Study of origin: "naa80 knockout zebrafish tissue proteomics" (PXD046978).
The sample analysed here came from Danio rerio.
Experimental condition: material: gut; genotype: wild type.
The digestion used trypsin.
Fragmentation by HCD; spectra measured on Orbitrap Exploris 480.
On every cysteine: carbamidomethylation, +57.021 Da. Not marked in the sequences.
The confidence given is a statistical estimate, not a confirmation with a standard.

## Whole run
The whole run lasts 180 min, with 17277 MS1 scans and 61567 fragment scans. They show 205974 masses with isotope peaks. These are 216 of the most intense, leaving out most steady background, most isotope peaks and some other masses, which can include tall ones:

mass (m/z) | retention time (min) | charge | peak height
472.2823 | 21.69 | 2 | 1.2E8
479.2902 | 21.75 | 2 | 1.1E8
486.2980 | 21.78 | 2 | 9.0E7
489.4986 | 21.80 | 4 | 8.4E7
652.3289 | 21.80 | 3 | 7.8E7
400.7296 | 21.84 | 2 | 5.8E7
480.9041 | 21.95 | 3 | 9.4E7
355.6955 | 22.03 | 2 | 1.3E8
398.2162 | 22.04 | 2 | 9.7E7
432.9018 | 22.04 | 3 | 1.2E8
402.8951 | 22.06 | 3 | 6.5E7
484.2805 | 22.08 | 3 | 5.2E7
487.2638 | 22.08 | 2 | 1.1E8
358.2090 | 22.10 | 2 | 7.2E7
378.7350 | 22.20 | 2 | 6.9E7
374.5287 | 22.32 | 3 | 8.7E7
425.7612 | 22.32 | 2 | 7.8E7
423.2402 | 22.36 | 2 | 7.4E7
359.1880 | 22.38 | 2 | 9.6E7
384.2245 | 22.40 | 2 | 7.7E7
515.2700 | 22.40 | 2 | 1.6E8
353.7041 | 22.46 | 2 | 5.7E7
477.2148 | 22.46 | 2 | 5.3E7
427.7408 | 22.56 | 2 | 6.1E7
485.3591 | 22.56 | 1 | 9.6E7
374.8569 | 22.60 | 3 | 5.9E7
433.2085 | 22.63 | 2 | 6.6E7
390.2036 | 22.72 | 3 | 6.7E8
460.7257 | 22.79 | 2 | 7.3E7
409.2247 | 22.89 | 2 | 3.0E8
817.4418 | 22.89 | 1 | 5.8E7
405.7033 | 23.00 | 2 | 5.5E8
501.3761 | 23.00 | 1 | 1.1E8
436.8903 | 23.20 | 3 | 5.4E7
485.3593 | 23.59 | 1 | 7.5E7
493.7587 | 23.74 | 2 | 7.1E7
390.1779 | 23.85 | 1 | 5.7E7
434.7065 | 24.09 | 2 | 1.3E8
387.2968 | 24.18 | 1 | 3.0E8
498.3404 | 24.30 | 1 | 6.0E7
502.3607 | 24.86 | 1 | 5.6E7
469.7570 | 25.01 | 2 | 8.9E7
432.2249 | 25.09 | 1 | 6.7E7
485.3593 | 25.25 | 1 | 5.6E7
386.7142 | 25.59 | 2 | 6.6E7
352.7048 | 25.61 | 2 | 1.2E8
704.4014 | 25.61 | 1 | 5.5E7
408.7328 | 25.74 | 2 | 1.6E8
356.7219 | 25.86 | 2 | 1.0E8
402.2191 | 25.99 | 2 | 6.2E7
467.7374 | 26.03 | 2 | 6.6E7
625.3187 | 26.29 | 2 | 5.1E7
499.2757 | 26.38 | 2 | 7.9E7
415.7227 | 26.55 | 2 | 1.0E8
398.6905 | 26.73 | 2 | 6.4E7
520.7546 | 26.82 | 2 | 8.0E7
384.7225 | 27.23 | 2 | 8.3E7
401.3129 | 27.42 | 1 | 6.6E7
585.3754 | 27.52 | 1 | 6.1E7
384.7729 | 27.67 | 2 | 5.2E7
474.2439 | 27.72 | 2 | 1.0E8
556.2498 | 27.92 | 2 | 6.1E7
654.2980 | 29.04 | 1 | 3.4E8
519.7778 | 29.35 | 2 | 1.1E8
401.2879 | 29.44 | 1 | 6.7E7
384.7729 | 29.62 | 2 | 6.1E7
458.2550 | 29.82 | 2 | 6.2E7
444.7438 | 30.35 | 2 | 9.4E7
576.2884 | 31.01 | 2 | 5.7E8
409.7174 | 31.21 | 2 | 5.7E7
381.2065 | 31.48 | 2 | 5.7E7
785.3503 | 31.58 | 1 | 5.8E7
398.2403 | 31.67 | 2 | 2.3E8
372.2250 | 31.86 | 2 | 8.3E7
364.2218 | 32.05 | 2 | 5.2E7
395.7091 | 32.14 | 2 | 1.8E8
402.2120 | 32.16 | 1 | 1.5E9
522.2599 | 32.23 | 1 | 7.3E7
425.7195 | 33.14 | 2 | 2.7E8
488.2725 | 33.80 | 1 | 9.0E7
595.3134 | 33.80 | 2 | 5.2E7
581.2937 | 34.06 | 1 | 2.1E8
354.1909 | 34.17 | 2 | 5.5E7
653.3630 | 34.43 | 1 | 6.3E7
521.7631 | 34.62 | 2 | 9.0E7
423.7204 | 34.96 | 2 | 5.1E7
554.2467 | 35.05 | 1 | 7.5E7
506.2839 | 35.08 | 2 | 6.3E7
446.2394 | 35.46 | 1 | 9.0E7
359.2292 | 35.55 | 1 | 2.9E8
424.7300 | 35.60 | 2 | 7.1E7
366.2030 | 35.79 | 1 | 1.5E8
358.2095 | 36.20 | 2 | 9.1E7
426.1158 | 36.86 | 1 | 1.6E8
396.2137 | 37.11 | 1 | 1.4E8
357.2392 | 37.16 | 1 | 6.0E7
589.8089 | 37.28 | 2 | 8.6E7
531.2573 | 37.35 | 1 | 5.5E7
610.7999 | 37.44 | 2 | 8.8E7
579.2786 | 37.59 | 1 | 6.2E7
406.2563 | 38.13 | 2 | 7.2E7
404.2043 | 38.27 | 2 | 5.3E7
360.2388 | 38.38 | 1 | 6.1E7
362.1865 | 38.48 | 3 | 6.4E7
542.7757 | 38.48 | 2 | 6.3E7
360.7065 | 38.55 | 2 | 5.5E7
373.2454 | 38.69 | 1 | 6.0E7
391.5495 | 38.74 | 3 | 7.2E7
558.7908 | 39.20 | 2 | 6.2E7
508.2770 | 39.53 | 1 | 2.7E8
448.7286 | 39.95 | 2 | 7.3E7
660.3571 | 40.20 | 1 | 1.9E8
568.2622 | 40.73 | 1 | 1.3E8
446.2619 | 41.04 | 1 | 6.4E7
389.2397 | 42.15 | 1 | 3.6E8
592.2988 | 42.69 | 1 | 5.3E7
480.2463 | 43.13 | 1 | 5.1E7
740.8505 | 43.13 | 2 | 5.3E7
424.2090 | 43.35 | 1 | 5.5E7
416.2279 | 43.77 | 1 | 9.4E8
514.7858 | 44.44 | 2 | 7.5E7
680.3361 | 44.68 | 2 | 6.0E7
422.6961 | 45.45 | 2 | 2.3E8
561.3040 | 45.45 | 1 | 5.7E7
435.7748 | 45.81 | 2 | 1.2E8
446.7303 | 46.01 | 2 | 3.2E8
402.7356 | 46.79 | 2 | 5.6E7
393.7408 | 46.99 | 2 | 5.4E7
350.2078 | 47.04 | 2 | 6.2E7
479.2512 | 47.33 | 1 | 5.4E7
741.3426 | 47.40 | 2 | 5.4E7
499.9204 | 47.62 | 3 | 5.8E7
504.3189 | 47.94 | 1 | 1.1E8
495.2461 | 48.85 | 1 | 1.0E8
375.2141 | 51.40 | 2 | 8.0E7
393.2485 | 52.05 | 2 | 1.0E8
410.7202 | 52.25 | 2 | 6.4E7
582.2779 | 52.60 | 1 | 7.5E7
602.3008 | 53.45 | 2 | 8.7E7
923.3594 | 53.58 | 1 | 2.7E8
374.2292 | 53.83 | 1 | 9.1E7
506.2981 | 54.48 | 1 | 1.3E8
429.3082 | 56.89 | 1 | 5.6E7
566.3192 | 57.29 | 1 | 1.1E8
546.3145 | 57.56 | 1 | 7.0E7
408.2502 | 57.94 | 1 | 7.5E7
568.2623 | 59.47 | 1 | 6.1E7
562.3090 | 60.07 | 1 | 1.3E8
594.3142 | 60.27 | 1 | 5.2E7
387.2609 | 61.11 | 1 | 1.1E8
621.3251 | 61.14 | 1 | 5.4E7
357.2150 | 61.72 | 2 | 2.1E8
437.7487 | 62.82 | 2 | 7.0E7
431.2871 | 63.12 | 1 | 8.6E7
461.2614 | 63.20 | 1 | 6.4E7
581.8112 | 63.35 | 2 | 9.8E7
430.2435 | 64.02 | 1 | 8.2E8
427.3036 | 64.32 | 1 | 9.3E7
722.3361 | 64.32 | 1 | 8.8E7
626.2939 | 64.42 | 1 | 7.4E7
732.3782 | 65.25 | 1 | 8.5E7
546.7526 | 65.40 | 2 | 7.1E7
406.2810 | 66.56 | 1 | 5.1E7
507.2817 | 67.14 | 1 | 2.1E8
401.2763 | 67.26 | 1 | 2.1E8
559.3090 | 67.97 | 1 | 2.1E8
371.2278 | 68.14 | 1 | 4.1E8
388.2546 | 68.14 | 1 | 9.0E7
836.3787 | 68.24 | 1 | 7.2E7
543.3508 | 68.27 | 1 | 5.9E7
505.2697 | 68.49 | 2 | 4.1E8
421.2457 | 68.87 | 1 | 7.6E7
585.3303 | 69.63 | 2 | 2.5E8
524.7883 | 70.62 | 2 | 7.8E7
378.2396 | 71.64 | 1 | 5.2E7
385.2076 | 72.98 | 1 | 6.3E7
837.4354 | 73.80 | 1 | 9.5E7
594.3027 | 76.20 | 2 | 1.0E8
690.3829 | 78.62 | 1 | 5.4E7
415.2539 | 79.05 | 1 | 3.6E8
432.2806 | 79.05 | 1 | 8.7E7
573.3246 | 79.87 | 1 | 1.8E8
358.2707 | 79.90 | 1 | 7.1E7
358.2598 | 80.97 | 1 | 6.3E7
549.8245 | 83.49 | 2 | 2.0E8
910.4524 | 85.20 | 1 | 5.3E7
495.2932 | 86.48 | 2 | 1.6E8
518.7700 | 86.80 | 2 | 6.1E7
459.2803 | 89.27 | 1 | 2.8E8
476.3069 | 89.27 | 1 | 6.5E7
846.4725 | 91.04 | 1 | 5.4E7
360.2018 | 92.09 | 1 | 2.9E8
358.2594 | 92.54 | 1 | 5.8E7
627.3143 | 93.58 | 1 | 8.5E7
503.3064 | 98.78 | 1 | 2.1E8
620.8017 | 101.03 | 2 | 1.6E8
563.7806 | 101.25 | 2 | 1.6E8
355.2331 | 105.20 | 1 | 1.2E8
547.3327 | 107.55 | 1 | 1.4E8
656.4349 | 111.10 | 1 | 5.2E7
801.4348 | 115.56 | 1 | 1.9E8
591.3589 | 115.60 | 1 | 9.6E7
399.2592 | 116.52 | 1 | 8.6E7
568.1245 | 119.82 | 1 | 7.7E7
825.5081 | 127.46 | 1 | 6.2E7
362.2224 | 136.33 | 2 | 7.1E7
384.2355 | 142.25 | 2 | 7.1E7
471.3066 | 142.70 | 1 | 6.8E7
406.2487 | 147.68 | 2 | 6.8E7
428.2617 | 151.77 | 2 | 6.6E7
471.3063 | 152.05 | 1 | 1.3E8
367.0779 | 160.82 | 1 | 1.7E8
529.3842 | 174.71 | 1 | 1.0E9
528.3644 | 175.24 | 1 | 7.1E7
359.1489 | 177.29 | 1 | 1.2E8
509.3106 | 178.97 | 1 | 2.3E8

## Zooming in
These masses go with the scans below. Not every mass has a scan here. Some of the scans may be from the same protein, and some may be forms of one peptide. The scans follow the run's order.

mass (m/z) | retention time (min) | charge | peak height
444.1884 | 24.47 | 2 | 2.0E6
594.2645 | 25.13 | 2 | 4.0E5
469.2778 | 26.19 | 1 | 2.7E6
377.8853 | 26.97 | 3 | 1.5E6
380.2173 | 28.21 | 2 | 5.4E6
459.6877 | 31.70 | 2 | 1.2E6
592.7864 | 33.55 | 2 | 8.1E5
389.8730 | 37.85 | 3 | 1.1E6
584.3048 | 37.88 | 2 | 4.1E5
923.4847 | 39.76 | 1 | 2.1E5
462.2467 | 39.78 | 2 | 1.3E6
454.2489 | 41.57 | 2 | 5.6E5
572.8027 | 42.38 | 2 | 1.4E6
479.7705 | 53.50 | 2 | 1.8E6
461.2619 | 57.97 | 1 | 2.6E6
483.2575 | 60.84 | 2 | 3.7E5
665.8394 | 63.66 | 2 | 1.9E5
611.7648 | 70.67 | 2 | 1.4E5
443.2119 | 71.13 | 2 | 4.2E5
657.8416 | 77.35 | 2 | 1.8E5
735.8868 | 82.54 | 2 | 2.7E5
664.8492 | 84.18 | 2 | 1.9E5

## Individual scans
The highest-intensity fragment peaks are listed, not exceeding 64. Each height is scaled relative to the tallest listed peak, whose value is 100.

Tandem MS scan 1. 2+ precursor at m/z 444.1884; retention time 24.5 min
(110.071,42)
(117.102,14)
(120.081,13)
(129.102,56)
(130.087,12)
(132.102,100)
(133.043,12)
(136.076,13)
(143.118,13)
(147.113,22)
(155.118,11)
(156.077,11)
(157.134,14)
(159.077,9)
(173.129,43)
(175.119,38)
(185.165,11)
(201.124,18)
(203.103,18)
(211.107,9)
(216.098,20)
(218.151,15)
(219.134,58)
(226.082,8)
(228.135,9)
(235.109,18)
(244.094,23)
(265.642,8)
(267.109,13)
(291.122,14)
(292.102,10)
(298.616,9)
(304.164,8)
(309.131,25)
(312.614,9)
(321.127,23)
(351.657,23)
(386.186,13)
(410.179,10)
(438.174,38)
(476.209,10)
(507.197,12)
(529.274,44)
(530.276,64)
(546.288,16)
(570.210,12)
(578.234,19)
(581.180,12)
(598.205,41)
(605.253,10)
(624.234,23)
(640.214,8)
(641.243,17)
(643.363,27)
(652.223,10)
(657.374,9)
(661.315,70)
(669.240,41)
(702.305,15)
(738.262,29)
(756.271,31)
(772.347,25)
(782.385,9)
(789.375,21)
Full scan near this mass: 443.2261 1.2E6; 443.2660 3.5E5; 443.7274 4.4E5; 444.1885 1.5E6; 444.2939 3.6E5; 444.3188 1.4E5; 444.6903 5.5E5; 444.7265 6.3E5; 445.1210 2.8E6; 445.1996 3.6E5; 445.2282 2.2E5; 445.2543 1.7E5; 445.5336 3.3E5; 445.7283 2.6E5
What it could be:
  GNHECASI 0.98
From: Serine/threonine-protein phosphatase (ppp1cb, Q1JPZ8)
Fragment ions: 132.102: y1, 219.134: y2, 110.071: imm H, 598.205: b5, 669.240: b6, 438.174: b4, 756.271: b7, 738.262: b7-H2O, 309.131: b3, 201.124: y2-H2O, 641.243: a6, 291.122: b3-H2O, 133.043: imm C(cam), 581.180: b5-NH3, 570.210: a5, 292.102: b3-NH3, 410.179: a4

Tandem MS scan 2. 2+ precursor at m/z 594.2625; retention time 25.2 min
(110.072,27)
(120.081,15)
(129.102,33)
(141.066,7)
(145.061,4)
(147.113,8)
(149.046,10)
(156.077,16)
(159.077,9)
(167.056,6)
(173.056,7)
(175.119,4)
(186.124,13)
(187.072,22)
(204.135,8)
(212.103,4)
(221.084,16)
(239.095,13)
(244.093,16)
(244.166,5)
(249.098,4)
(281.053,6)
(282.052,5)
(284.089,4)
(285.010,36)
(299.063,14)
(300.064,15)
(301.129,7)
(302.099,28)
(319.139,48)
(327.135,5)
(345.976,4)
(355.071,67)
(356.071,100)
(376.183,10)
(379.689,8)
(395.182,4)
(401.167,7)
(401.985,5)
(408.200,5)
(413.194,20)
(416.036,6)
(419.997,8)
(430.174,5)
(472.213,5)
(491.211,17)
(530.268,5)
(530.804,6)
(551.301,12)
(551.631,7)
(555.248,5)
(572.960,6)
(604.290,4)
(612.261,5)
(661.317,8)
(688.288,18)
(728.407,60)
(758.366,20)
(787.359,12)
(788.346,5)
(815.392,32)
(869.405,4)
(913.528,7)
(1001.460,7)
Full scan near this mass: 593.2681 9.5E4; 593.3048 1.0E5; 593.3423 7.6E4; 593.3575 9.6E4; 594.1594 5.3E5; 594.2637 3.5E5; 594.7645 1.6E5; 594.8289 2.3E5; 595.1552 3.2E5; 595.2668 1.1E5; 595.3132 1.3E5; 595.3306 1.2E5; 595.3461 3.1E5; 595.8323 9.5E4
What it could be:
  DGEVVSESTQH 0.90
From: Desmin b (desmb, Q05AI8)
Fragment ions: 302.099: b3, 110.072: imm H, 688.288: y6, 156.077: y1, 787.359: y7, 301.129: y5++, 173.056: b2, 401.167: b4, 472.213: y4, 145.061: a2, 869.405: y8-NH3, 284.089: b3-H2O

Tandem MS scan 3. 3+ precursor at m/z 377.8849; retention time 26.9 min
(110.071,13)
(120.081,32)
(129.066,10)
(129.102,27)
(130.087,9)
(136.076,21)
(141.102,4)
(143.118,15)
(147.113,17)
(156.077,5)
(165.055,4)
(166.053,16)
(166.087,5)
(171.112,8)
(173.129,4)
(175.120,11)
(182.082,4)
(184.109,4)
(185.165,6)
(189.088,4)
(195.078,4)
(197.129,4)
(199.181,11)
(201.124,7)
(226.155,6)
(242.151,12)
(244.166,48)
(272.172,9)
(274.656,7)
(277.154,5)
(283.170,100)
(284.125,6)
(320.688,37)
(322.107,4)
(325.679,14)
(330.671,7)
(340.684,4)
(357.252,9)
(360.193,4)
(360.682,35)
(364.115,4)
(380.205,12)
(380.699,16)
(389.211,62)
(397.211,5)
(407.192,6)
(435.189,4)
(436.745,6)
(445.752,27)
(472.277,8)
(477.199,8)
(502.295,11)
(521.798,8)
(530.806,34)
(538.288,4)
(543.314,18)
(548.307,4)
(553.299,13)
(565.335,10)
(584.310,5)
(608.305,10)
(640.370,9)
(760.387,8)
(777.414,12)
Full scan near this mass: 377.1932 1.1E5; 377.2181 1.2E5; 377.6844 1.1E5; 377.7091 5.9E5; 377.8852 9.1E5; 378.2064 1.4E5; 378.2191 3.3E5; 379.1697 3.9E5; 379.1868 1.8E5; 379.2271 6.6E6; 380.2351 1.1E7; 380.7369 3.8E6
What it could be:
  AGLLPDHRPR 0.99
From: Large ribosomal subunit protein mL66 (mrps18a, Q5TYW5)
Fragment ions: 283.170: y4++, 389.211: y6++, 530.806: y9++, 445.752: y7++, 380.699: y6-NH3++, 143.118: int GL-CO, 110.071: imm H, 777.414: y6, 380.205: y6-H2O++, 242.151: b3, 502.295: y8++, 175.120: y1, 565.335: y4, 129.066: b2, 272.172: y2, 521.798: y9-H2O++, 171.112: int GL, 760.387: y6-NH3, 274.656: y4-NH3++, 436.745: y7-H2O++, 548.307: y4-NH3, 340.684: y5++

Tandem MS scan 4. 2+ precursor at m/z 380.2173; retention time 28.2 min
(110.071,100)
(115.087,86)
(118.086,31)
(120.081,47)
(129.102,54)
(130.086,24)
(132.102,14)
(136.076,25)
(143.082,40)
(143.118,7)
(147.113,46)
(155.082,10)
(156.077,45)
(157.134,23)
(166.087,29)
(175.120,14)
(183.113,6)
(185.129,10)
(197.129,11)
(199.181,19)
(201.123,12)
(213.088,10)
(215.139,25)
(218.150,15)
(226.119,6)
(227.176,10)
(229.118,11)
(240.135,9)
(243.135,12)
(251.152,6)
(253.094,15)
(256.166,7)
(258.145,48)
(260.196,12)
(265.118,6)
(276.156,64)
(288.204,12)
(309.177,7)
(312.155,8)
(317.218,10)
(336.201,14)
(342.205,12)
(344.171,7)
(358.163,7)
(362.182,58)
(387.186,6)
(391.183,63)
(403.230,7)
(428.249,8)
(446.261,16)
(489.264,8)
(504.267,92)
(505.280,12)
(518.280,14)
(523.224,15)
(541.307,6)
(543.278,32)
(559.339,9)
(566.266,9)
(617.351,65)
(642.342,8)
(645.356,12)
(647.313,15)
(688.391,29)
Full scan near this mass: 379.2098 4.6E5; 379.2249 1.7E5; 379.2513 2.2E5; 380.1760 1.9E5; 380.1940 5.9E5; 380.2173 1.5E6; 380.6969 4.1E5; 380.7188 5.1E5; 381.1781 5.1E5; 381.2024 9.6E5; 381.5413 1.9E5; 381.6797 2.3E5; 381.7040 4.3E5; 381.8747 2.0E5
What it could be:
  AAIIDEK 0.65
  AALLDEK 0.35
Leucine and isoleucine cannot be told apart here.
From: Serine/threonine-protein phosphatase (ppp1cb, Q1JPZ8)
Fragment ions (first sequence): 504.267: y4, 115.087: a2, 617.351: y5, 276.156: y2, 391.183: y3, 129.102: y1-H2O, 258.145: y2-H2O, 147.113: y1, 143.082: b2, 688.391: y6, 130.086: y1-NH3, 342.205: int IID, 256.166: b3, 309.177: y5++, 358.163: int IDE

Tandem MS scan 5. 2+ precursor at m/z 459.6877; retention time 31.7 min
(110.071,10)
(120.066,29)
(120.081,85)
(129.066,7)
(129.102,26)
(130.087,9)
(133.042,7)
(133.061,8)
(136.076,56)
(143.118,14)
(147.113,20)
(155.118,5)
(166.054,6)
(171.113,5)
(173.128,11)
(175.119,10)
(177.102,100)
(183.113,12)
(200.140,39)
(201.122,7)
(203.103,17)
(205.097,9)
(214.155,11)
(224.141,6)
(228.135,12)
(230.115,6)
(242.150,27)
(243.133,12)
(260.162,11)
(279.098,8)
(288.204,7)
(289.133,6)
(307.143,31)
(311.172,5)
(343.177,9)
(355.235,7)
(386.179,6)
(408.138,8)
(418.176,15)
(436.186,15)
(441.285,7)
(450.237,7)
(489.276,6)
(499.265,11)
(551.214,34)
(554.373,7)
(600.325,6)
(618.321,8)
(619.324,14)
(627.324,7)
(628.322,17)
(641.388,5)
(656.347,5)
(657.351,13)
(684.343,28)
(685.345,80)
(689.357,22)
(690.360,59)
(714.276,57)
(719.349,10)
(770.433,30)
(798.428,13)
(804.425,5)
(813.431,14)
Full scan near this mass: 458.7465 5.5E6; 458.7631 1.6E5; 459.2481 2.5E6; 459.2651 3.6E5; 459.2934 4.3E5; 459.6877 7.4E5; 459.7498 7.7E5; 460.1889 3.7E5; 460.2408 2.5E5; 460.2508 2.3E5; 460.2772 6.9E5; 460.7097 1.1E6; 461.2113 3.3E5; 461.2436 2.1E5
What it could be:
  GFYDECK 0.99
From: Serine/threonine-protein phosphatase (ppp1cb, Q1JPZ8)
Fragment ions: 177.102: a2, 120.081: imm F, 714.276: y5, 136.076: imm Y, 551.214: y4, 307.143: y2, 129.102: y1-H2O, 147.113: y1, 418.176: y3-H2O, 436.186: y3, 130.087: y1-NH3, 205.097: b2, 408.138: int YDE, 133.042: imm C(cam), 289.133: y2-H2O

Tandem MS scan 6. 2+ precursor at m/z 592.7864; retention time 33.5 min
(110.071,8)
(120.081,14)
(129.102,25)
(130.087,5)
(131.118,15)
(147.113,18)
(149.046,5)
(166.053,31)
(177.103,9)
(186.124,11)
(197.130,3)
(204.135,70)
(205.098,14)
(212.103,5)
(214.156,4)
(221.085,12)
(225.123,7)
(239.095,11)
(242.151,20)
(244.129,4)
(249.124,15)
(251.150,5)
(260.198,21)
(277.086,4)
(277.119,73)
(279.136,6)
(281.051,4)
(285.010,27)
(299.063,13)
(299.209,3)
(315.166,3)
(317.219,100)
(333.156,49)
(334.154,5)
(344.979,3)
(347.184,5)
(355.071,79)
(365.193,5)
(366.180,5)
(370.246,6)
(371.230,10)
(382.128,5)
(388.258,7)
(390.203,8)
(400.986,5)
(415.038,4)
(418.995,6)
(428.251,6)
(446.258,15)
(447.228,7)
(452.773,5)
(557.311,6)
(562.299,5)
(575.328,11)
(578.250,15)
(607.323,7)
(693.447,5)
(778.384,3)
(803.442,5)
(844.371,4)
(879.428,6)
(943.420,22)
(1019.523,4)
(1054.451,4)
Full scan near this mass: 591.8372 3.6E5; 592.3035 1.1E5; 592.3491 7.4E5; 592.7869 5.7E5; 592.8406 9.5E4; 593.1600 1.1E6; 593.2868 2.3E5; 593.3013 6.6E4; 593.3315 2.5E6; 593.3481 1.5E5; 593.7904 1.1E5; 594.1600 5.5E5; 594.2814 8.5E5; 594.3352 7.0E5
What it could be:
  LQVEHPVSEM[Oxidation] 0.40
From: Methylcrotonoyl-CoA carboxylase subunit alpha, mitochondrial (mccc1, A0A0R4IH35), if the peptide is right
Fragment ions: 166.053: y1, 943.420: y8, 242.151: b2, 578.250: y5, 110.071: imm H, 607.323: b5, 225.123: b2-NH3, 879.428: y8-CH4SO, 382.128: y3, 803.442: b7, 1054.451: y9-NH3, 277.086: y2-H2O, 214.156: a2, 1019.523: b9

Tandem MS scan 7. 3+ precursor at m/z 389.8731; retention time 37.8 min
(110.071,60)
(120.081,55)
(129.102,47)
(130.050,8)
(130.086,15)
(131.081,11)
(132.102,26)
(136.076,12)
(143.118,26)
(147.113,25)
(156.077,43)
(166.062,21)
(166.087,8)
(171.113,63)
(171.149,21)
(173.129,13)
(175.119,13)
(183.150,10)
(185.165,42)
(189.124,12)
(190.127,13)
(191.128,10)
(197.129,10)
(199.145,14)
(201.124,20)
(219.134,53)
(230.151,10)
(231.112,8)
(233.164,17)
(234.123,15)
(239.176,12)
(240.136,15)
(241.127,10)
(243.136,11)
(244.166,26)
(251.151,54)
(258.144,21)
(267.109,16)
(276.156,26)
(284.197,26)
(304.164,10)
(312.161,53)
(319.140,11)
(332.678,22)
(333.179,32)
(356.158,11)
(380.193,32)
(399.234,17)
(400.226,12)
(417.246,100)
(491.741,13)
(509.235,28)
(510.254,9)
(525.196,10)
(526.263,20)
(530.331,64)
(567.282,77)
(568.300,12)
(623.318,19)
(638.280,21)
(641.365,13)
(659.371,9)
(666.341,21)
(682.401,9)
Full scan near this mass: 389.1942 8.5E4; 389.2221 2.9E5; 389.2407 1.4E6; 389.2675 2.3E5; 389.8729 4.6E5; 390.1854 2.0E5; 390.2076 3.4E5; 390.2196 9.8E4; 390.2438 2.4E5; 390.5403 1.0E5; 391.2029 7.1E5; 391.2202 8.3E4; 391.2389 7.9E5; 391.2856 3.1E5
What it could be:
  IHEEEIREL 0.99
From: Desmin b (desmb, Q05AI8)
Fragment ions: 417.246: y3, 530.331: y4, 110.071: imm H, 251.151: b2, 380.193: b3, 509.235: b4, 132.102: y1, 638.280: b5, 399.234: y3-H2O, 641.365: y5-H2O, 243.136: y2-H2O, 525.196: int HEEE, 659.371: y5

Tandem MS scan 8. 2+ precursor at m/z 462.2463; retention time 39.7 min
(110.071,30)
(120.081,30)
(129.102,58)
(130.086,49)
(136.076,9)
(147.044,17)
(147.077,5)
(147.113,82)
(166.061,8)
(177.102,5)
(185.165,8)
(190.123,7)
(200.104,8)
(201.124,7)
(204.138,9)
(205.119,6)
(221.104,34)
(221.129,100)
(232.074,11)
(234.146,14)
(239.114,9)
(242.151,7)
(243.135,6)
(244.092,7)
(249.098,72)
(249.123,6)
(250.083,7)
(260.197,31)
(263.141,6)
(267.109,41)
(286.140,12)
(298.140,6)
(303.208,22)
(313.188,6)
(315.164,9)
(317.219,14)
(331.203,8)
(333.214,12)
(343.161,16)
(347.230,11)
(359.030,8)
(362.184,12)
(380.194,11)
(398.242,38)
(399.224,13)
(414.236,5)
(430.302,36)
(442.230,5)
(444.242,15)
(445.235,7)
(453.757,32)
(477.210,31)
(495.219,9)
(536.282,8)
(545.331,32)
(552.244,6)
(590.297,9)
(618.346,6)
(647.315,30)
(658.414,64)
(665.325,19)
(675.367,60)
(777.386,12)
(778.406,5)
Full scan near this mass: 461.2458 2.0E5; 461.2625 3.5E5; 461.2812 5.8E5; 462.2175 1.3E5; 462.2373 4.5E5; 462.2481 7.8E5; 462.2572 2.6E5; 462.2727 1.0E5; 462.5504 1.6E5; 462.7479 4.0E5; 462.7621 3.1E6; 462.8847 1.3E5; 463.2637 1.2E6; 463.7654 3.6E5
What it could be:
  TFGADVVSK 0.98
From: Serine/threonine-protein phosphatase (ppp1cb, Q1JPZ8)
Fragment ions: 221.129: a2, 147.113: y1, 675.367: y7, 129.102: y1-H2O, 130.086: y1-NH3, 120.081: imm F, 343.161: int GADV, 234.146: y2, 777.386: b8, 286.140: int ADV, 333.214: y3, 244.092: int GAD, 249.123: b2, 618.346: y6

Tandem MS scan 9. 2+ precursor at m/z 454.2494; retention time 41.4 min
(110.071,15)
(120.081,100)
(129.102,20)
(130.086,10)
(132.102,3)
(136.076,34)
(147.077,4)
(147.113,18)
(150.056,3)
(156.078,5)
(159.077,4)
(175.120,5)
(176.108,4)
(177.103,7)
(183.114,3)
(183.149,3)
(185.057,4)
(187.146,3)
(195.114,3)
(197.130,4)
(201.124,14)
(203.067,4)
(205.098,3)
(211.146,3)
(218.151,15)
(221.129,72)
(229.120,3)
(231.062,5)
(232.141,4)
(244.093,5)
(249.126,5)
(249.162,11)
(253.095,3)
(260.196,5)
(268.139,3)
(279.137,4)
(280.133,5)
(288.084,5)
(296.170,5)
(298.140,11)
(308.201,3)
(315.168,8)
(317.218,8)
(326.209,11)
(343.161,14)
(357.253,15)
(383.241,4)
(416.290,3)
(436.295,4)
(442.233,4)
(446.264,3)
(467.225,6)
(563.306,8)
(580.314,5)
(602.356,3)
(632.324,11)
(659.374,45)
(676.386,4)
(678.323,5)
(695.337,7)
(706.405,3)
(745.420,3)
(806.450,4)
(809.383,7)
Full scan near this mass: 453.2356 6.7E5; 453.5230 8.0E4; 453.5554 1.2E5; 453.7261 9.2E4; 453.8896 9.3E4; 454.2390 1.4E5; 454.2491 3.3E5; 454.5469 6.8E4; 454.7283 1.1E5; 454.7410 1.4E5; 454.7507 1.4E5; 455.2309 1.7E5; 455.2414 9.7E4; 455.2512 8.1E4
What it could be:
  TFGADVVAK 0.99
From: a variant or close relative of Serine/threonine-protein phosphatase (ppp1cb, Q1JPZ8)
Fragment ions: 120.081: imm F, 221.129: a2, 659.374: y7, 129.102: y1-H2O, 147.113: y1, 218.151: y2, 201.124: y2-NH3, 343.161: int GADV, 130.086: y1-NH3, 317.218: y3, 177.103: int FG-CO, 244.093: int GAD, 249.126: b2, 806.450: y8, 602.356: y6, 416.290: y4, 205.098: int FG

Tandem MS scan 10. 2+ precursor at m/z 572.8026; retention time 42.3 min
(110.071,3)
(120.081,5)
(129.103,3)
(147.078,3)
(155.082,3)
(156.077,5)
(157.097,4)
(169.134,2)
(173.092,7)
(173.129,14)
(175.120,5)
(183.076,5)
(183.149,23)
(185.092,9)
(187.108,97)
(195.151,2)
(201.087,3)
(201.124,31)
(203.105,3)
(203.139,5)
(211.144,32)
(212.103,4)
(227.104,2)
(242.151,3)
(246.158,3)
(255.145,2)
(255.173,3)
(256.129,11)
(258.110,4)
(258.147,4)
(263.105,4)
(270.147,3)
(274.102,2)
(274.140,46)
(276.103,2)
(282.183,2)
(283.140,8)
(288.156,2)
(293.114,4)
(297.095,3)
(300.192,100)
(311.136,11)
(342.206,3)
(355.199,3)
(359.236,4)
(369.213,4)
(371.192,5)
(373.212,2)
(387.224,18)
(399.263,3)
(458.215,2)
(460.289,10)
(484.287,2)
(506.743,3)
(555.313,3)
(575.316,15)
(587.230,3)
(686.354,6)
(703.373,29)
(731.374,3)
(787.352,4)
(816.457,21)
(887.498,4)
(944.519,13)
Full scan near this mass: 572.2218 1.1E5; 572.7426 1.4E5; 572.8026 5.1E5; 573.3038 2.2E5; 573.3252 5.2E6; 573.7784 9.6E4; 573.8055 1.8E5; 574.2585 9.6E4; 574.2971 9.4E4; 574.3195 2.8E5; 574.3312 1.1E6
What it could be:
  EAGALQDTIAR 0.99
From: Desmin b (desmb, Q05AI8)
Fragment ions: 703.373: y6, 816.457: y7, 575.316: y5, 944.519: y9, 311.136: b4-H2O, 460.289: y4, 173.092: a2, 686.354: y6-NH3, 183.076: b2-H2O, 175.120: y1, 258.110: b3, 359.236: y3, 887.498: y8, 242.151: int GAL, 201.087: b2, 246.158: y2

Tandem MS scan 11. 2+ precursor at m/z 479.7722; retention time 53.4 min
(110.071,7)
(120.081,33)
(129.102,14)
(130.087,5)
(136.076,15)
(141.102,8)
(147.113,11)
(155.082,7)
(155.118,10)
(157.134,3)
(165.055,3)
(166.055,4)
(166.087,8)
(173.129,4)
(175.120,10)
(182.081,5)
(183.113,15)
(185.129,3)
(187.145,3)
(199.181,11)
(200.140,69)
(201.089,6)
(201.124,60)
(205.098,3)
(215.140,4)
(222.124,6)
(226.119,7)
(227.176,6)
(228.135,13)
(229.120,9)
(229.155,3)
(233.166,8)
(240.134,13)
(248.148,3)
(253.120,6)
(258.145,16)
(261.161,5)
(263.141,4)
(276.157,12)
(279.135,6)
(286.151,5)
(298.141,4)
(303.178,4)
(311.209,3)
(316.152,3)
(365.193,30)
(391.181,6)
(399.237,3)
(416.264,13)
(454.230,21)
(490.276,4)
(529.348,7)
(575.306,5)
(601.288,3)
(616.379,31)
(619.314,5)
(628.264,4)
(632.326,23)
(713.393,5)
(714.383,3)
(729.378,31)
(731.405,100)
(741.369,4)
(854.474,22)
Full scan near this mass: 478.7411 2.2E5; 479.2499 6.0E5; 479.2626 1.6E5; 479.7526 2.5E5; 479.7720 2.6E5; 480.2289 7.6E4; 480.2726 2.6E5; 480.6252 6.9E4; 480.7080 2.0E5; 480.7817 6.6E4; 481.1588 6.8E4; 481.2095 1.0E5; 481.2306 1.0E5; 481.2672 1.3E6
What it could be:
  NIDSIIQR 0.99
From: a variant or close relative of Serine/threonine-protein phosphatase (ppp1cb, Q1JPZ8)
Fragment ions: 731.405: y6, 200.140: a2, 616.379: y5, 228.135: b2, 416.264: y3, 175.120: y1, 529.348: y4, 713.393: y6-H2O, 286.151: y2-NH3, 303.178: y2, 298.141: int IDS-H2O, 714.383: y6-NH3, 316.152: int IDS, 399.237: y3-NH3

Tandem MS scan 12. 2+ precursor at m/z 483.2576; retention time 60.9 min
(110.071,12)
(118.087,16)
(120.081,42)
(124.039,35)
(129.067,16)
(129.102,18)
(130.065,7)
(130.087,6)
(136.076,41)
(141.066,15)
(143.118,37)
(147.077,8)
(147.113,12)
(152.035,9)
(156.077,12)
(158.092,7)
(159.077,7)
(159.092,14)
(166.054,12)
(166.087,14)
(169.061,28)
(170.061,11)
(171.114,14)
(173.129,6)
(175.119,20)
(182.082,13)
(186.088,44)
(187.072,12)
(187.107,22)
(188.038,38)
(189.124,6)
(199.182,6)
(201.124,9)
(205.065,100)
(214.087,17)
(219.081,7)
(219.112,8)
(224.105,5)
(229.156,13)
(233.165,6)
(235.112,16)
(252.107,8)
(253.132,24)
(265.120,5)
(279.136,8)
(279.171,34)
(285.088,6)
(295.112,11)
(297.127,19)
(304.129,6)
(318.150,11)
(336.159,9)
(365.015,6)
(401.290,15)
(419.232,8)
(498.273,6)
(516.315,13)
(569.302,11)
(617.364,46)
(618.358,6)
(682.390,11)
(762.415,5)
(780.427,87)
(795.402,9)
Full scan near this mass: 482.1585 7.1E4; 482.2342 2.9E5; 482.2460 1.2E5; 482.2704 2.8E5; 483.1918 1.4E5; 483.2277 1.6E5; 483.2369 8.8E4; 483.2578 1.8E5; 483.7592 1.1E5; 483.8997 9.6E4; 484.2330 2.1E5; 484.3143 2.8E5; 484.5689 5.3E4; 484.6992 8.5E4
What it could be:
  GQYTDLLR 0.99
From: Serine/threonine-protein phosphatase (ppp1cb, Q1JPZ8)
Fragment ions: 780.427: y6, 617.364: y5, 186.088: b2, 136.076: imm Y, 169.061: b2-NH3, 175.119: y1, 401.290: y3, 516.315: y4, 158.092: a2, 762.415: y6-H2O

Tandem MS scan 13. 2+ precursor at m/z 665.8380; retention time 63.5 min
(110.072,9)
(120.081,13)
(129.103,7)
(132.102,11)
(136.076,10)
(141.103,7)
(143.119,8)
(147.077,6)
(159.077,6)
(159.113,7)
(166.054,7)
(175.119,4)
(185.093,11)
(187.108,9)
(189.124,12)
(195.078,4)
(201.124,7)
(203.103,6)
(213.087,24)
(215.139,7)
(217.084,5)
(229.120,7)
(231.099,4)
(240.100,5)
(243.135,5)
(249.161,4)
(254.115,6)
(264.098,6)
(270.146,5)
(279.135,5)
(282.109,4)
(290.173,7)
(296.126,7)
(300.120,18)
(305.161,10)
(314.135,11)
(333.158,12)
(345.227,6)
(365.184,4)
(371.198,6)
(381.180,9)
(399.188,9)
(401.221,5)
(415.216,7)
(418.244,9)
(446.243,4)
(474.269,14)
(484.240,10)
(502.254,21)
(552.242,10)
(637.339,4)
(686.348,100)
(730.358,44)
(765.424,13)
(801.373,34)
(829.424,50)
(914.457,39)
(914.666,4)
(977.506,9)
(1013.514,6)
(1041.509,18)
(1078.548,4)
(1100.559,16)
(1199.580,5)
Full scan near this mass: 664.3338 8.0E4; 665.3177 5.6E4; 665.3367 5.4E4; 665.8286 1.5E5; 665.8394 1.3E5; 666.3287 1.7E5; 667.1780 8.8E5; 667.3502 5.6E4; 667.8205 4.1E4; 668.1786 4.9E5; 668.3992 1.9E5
What it could be:
  IM[Oxidation]RPTDVPDTGL 0.98
From: Serine/threonine-protein phosphatase (ppp1cb, Q1JPZ8)
Fragment ions: 829.424: b7, 730.358: b6, 914.457: y9, 502.254: y5, 1041.509: b9, 765.424: b7-CH4SO, 189.124: y2, 132.102: y1, 314.135: int PTD, 484.240: y5-H2O, 977.506: b9-CH4SO, 296.126: int PTD-H2O, 290.173: y3, 415.216: b7++, 1013.514: a9, 1199.580: b11

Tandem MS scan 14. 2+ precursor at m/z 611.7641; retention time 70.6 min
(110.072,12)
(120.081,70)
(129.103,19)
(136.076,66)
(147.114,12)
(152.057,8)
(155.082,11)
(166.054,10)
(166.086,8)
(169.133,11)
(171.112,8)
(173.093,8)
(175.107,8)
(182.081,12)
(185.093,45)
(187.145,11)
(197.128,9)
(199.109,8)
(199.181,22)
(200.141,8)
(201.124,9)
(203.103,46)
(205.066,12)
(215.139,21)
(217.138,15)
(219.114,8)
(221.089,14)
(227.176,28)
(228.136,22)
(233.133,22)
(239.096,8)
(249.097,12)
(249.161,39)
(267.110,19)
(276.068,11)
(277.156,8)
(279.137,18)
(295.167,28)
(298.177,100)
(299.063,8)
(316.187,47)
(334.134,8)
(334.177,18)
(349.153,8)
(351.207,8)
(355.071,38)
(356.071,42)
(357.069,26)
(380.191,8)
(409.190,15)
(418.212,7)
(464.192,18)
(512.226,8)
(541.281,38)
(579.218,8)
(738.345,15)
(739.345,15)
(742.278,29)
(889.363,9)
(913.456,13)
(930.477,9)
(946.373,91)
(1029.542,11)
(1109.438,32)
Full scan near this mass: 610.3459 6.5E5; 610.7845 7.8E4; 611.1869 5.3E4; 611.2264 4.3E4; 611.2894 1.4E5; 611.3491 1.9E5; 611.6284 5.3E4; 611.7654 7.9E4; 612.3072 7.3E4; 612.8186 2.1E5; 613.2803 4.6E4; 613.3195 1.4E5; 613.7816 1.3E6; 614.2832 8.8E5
What it could be:
  IYGFYDECR 0.99
From: a variant or close relative of Serine/threonine-protein phosphatase (ppp1cb, Q1JPZ8)
Fragment ions: 946.373: y7, 120.081: imm F, 136.076: imm Y, 249.161: a2, 1109.438: y8, 742.278: y5, 334.177: b3, 464.192: y3, 889.363: y6, 579.218: y4, 277.156: b2

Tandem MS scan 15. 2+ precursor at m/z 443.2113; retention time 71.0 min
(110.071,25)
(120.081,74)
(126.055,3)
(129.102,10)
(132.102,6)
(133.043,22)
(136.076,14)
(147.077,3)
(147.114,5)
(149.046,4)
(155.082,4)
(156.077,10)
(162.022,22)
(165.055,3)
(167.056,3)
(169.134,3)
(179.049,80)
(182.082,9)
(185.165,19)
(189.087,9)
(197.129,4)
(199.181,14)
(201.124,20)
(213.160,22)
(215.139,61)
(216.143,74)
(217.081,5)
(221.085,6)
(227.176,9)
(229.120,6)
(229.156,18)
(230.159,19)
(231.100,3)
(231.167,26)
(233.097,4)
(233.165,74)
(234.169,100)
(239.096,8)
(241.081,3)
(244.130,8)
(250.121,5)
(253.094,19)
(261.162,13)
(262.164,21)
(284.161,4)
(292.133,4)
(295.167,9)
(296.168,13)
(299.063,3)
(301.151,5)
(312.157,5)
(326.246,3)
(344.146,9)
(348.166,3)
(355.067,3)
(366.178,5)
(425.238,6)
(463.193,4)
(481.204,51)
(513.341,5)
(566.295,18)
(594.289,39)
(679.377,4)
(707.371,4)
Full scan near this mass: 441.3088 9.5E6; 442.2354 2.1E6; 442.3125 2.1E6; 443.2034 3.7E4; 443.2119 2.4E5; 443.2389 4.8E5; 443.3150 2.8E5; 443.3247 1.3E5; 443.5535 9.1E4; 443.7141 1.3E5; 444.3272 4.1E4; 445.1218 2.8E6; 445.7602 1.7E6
What it could be:
  HDLDLIC 0.95
From: Serine/threonine-protein phosphatase (ppp1cb, Q1JPZ8)
Fragment ions: 179.049: y1, 481.204: b4, 594.289: b5, 110.071: imm H, 133.043: imm C(cam), 253.094: b2, 566.295: a5, 344.146: int DLD, 366.178: b3, 292.133: y2, 463.193: b4-H2O, 707.371: b6, 679.377: a6, 348.166: b3-H2O

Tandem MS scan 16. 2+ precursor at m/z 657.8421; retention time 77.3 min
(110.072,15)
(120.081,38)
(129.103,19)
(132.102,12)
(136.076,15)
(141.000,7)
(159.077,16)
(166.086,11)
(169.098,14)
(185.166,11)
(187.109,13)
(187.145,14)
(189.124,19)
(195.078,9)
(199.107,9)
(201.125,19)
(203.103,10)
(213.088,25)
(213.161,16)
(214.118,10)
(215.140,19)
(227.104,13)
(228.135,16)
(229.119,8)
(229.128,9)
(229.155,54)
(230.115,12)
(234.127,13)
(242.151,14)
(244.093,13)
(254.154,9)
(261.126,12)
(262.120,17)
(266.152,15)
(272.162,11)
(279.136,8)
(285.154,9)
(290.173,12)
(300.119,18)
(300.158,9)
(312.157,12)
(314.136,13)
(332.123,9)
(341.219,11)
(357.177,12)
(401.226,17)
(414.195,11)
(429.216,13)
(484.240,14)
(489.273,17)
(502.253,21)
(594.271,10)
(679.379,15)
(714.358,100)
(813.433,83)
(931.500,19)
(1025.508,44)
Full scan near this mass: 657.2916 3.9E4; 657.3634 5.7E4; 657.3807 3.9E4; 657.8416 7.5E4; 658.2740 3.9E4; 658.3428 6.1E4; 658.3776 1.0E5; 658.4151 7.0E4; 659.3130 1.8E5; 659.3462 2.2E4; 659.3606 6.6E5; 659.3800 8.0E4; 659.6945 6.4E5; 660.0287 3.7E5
Compared with scan 13, this peptide measures about 15.99 Da lighter. The peaks in common include scan 13's y1, y2, y3 and y5. Shifted by that mass: that scan's b6 to 714.358, b7 to 813.433, b9 to 1025.508.
What it could be:
  IMRPTDVPDTGL 0.99
From: Serine/threonine-protein phosphatase (ppp1cb, Q1JPZ8)
Fragment ions: 714.358: b6, 813.433: b7, 1025.508: b9, 502.253: y5, 189.124: y2, 401.226: b3, 484.240: y5-H2O, 314.136: int PTD, 132.102: y1, 312.157: int DVP, 290.173: y3, 272.162: y3-H2O

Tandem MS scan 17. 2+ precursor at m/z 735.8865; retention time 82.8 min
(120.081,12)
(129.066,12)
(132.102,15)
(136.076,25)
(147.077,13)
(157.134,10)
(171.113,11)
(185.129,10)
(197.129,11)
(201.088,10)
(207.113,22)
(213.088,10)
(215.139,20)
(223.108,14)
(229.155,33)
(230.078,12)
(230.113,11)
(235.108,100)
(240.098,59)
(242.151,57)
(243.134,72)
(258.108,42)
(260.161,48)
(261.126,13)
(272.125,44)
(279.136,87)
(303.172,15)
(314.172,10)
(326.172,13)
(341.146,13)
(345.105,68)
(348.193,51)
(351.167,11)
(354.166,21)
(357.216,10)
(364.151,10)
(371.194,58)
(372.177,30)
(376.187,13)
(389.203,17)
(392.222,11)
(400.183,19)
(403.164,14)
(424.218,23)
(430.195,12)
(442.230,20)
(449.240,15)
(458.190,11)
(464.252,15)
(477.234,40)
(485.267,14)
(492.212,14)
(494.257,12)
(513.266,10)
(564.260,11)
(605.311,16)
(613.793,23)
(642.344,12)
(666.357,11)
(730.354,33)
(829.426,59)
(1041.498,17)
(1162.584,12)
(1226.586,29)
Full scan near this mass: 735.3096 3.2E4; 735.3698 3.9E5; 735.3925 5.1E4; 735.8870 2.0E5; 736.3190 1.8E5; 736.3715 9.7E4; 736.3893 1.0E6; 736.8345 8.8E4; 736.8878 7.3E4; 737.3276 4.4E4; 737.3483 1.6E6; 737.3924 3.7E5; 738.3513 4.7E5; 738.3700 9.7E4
What it could be:
  IM[Oxidation]RPTDVPDQGLL 0.75
From: a variant or close relative of Serine/threonine-protein phosphatase (ppp1cb, Q1JPZ8), if the peptide is right
Fragment ions: 829.426: b7, 730.354: b6, 1226.586: b11, 613.793: b11++, 1041.498: b9, 132.102: y1, 261.126: b2, 1162.584: b11-CH4SO, 642.344: y6, 197.129: b2-CH4SO, 666.357: b6-CH4SO

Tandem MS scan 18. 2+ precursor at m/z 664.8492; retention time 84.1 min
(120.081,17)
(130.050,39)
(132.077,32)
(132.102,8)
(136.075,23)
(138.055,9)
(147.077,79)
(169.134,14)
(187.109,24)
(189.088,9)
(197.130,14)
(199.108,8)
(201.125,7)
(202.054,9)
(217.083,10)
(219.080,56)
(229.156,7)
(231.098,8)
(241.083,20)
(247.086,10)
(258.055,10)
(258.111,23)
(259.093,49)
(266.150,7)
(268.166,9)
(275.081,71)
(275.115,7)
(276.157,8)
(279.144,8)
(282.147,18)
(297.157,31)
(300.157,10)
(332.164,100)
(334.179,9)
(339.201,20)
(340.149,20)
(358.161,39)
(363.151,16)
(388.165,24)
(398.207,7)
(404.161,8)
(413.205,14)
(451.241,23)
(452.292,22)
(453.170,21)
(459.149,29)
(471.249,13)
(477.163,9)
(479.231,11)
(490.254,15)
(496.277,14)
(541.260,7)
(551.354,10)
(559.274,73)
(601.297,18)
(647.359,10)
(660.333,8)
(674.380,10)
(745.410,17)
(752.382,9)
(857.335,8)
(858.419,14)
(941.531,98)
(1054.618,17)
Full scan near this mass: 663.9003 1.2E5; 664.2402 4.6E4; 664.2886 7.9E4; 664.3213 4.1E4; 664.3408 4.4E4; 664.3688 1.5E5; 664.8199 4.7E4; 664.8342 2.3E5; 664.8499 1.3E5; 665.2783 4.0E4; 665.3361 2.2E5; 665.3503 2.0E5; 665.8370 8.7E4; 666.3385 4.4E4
What it could be:
  NCLPVAAIVDEK 0.99
From: a variant or close relative of Serine/threonine-protein phosphatase (ppp1cb, Q1JPZ8)
Fragment ions: 941.531: y9, 275.081: b2, 388.165: b3, 452.292: int PVAAI, 339.201: int PVAA, 745.410: y7, 1054.618: y10, 490.254: y4, 247.086: a2, 674.380: y6, 258.055: b2-NH3, 551.354: int PVAAIV, 268.166: int PVA, 276.157: y2

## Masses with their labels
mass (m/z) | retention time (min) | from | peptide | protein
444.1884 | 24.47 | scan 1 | GNHECASI | ppp1cb
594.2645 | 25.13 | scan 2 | DGEVVSESTQH | desmb
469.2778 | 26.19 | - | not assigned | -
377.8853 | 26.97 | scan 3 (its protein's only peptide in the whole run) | AGLLPDHRPR | mrps18a (rests on one peptide)
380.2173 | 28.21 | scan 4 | AAIIDEK (I or L uncertain) | ppp1cb
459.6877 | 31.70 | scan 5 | GFYDECK | ppp1cb
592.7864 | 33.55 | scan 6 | LQVEHPVSEM[Oxidation] (only a guess) | mccc1, if the peptide is right
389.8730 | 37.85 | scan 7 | IHEEEIREL | desmb
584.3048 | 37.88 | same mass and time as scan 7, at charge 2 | IHEEEIREL | desmb
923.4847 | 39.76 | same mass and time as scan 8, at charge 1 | TFGADVVSK | ppp1cb
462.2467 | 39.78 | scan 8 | TFGADVVSK | ppp1cb
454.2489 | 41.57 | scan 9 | TFGADVVAK | a variant or close relative of ppp1cb
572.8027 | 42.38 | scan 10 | EAGALQDTIAR | desmb
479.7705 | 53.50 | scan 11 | NIDSIIQR | a variant or close relative of ppp1cb
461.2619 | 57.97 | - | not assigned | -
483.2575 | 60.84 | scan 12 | GQYTDLLR | ppp1cb
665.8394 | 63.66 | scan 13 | IM[Oxidation]RPTDVPDTGL | ppp1cb
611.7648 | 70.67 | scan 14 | IYGFYDECR | a variant or close relative of ppp1cb
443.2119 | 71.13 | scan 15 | HDLDLIC | ppp1cb
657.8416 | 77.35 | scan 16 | IMRPTDVPDTGL | ppp1cb
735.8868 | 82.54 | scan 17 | IM[Oxidation]RPTDVPDQGLL (uncertain) | a variant or close relative of ppp1cb, if the peptide is right
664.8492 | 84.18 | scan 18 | NCLPVAAIVDEK | a variant or close relative of ppp1cb

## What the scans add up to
- Scans 1, 4, 5, 8, 9, 11, 12, 13, 14, 15, 16 and 18: 11 peptides of Serine/threonine-protein phosphatase (ppp1cb, Q1JPZ8) or of its close relatives. Scan 17 may belong here too.
- Scans 2, 7 and 10: 3 peptides of Desmin b (desmb, Q05AI8). These scans cover residues 244-252, 361-371 and 459-469 of its 474 residues.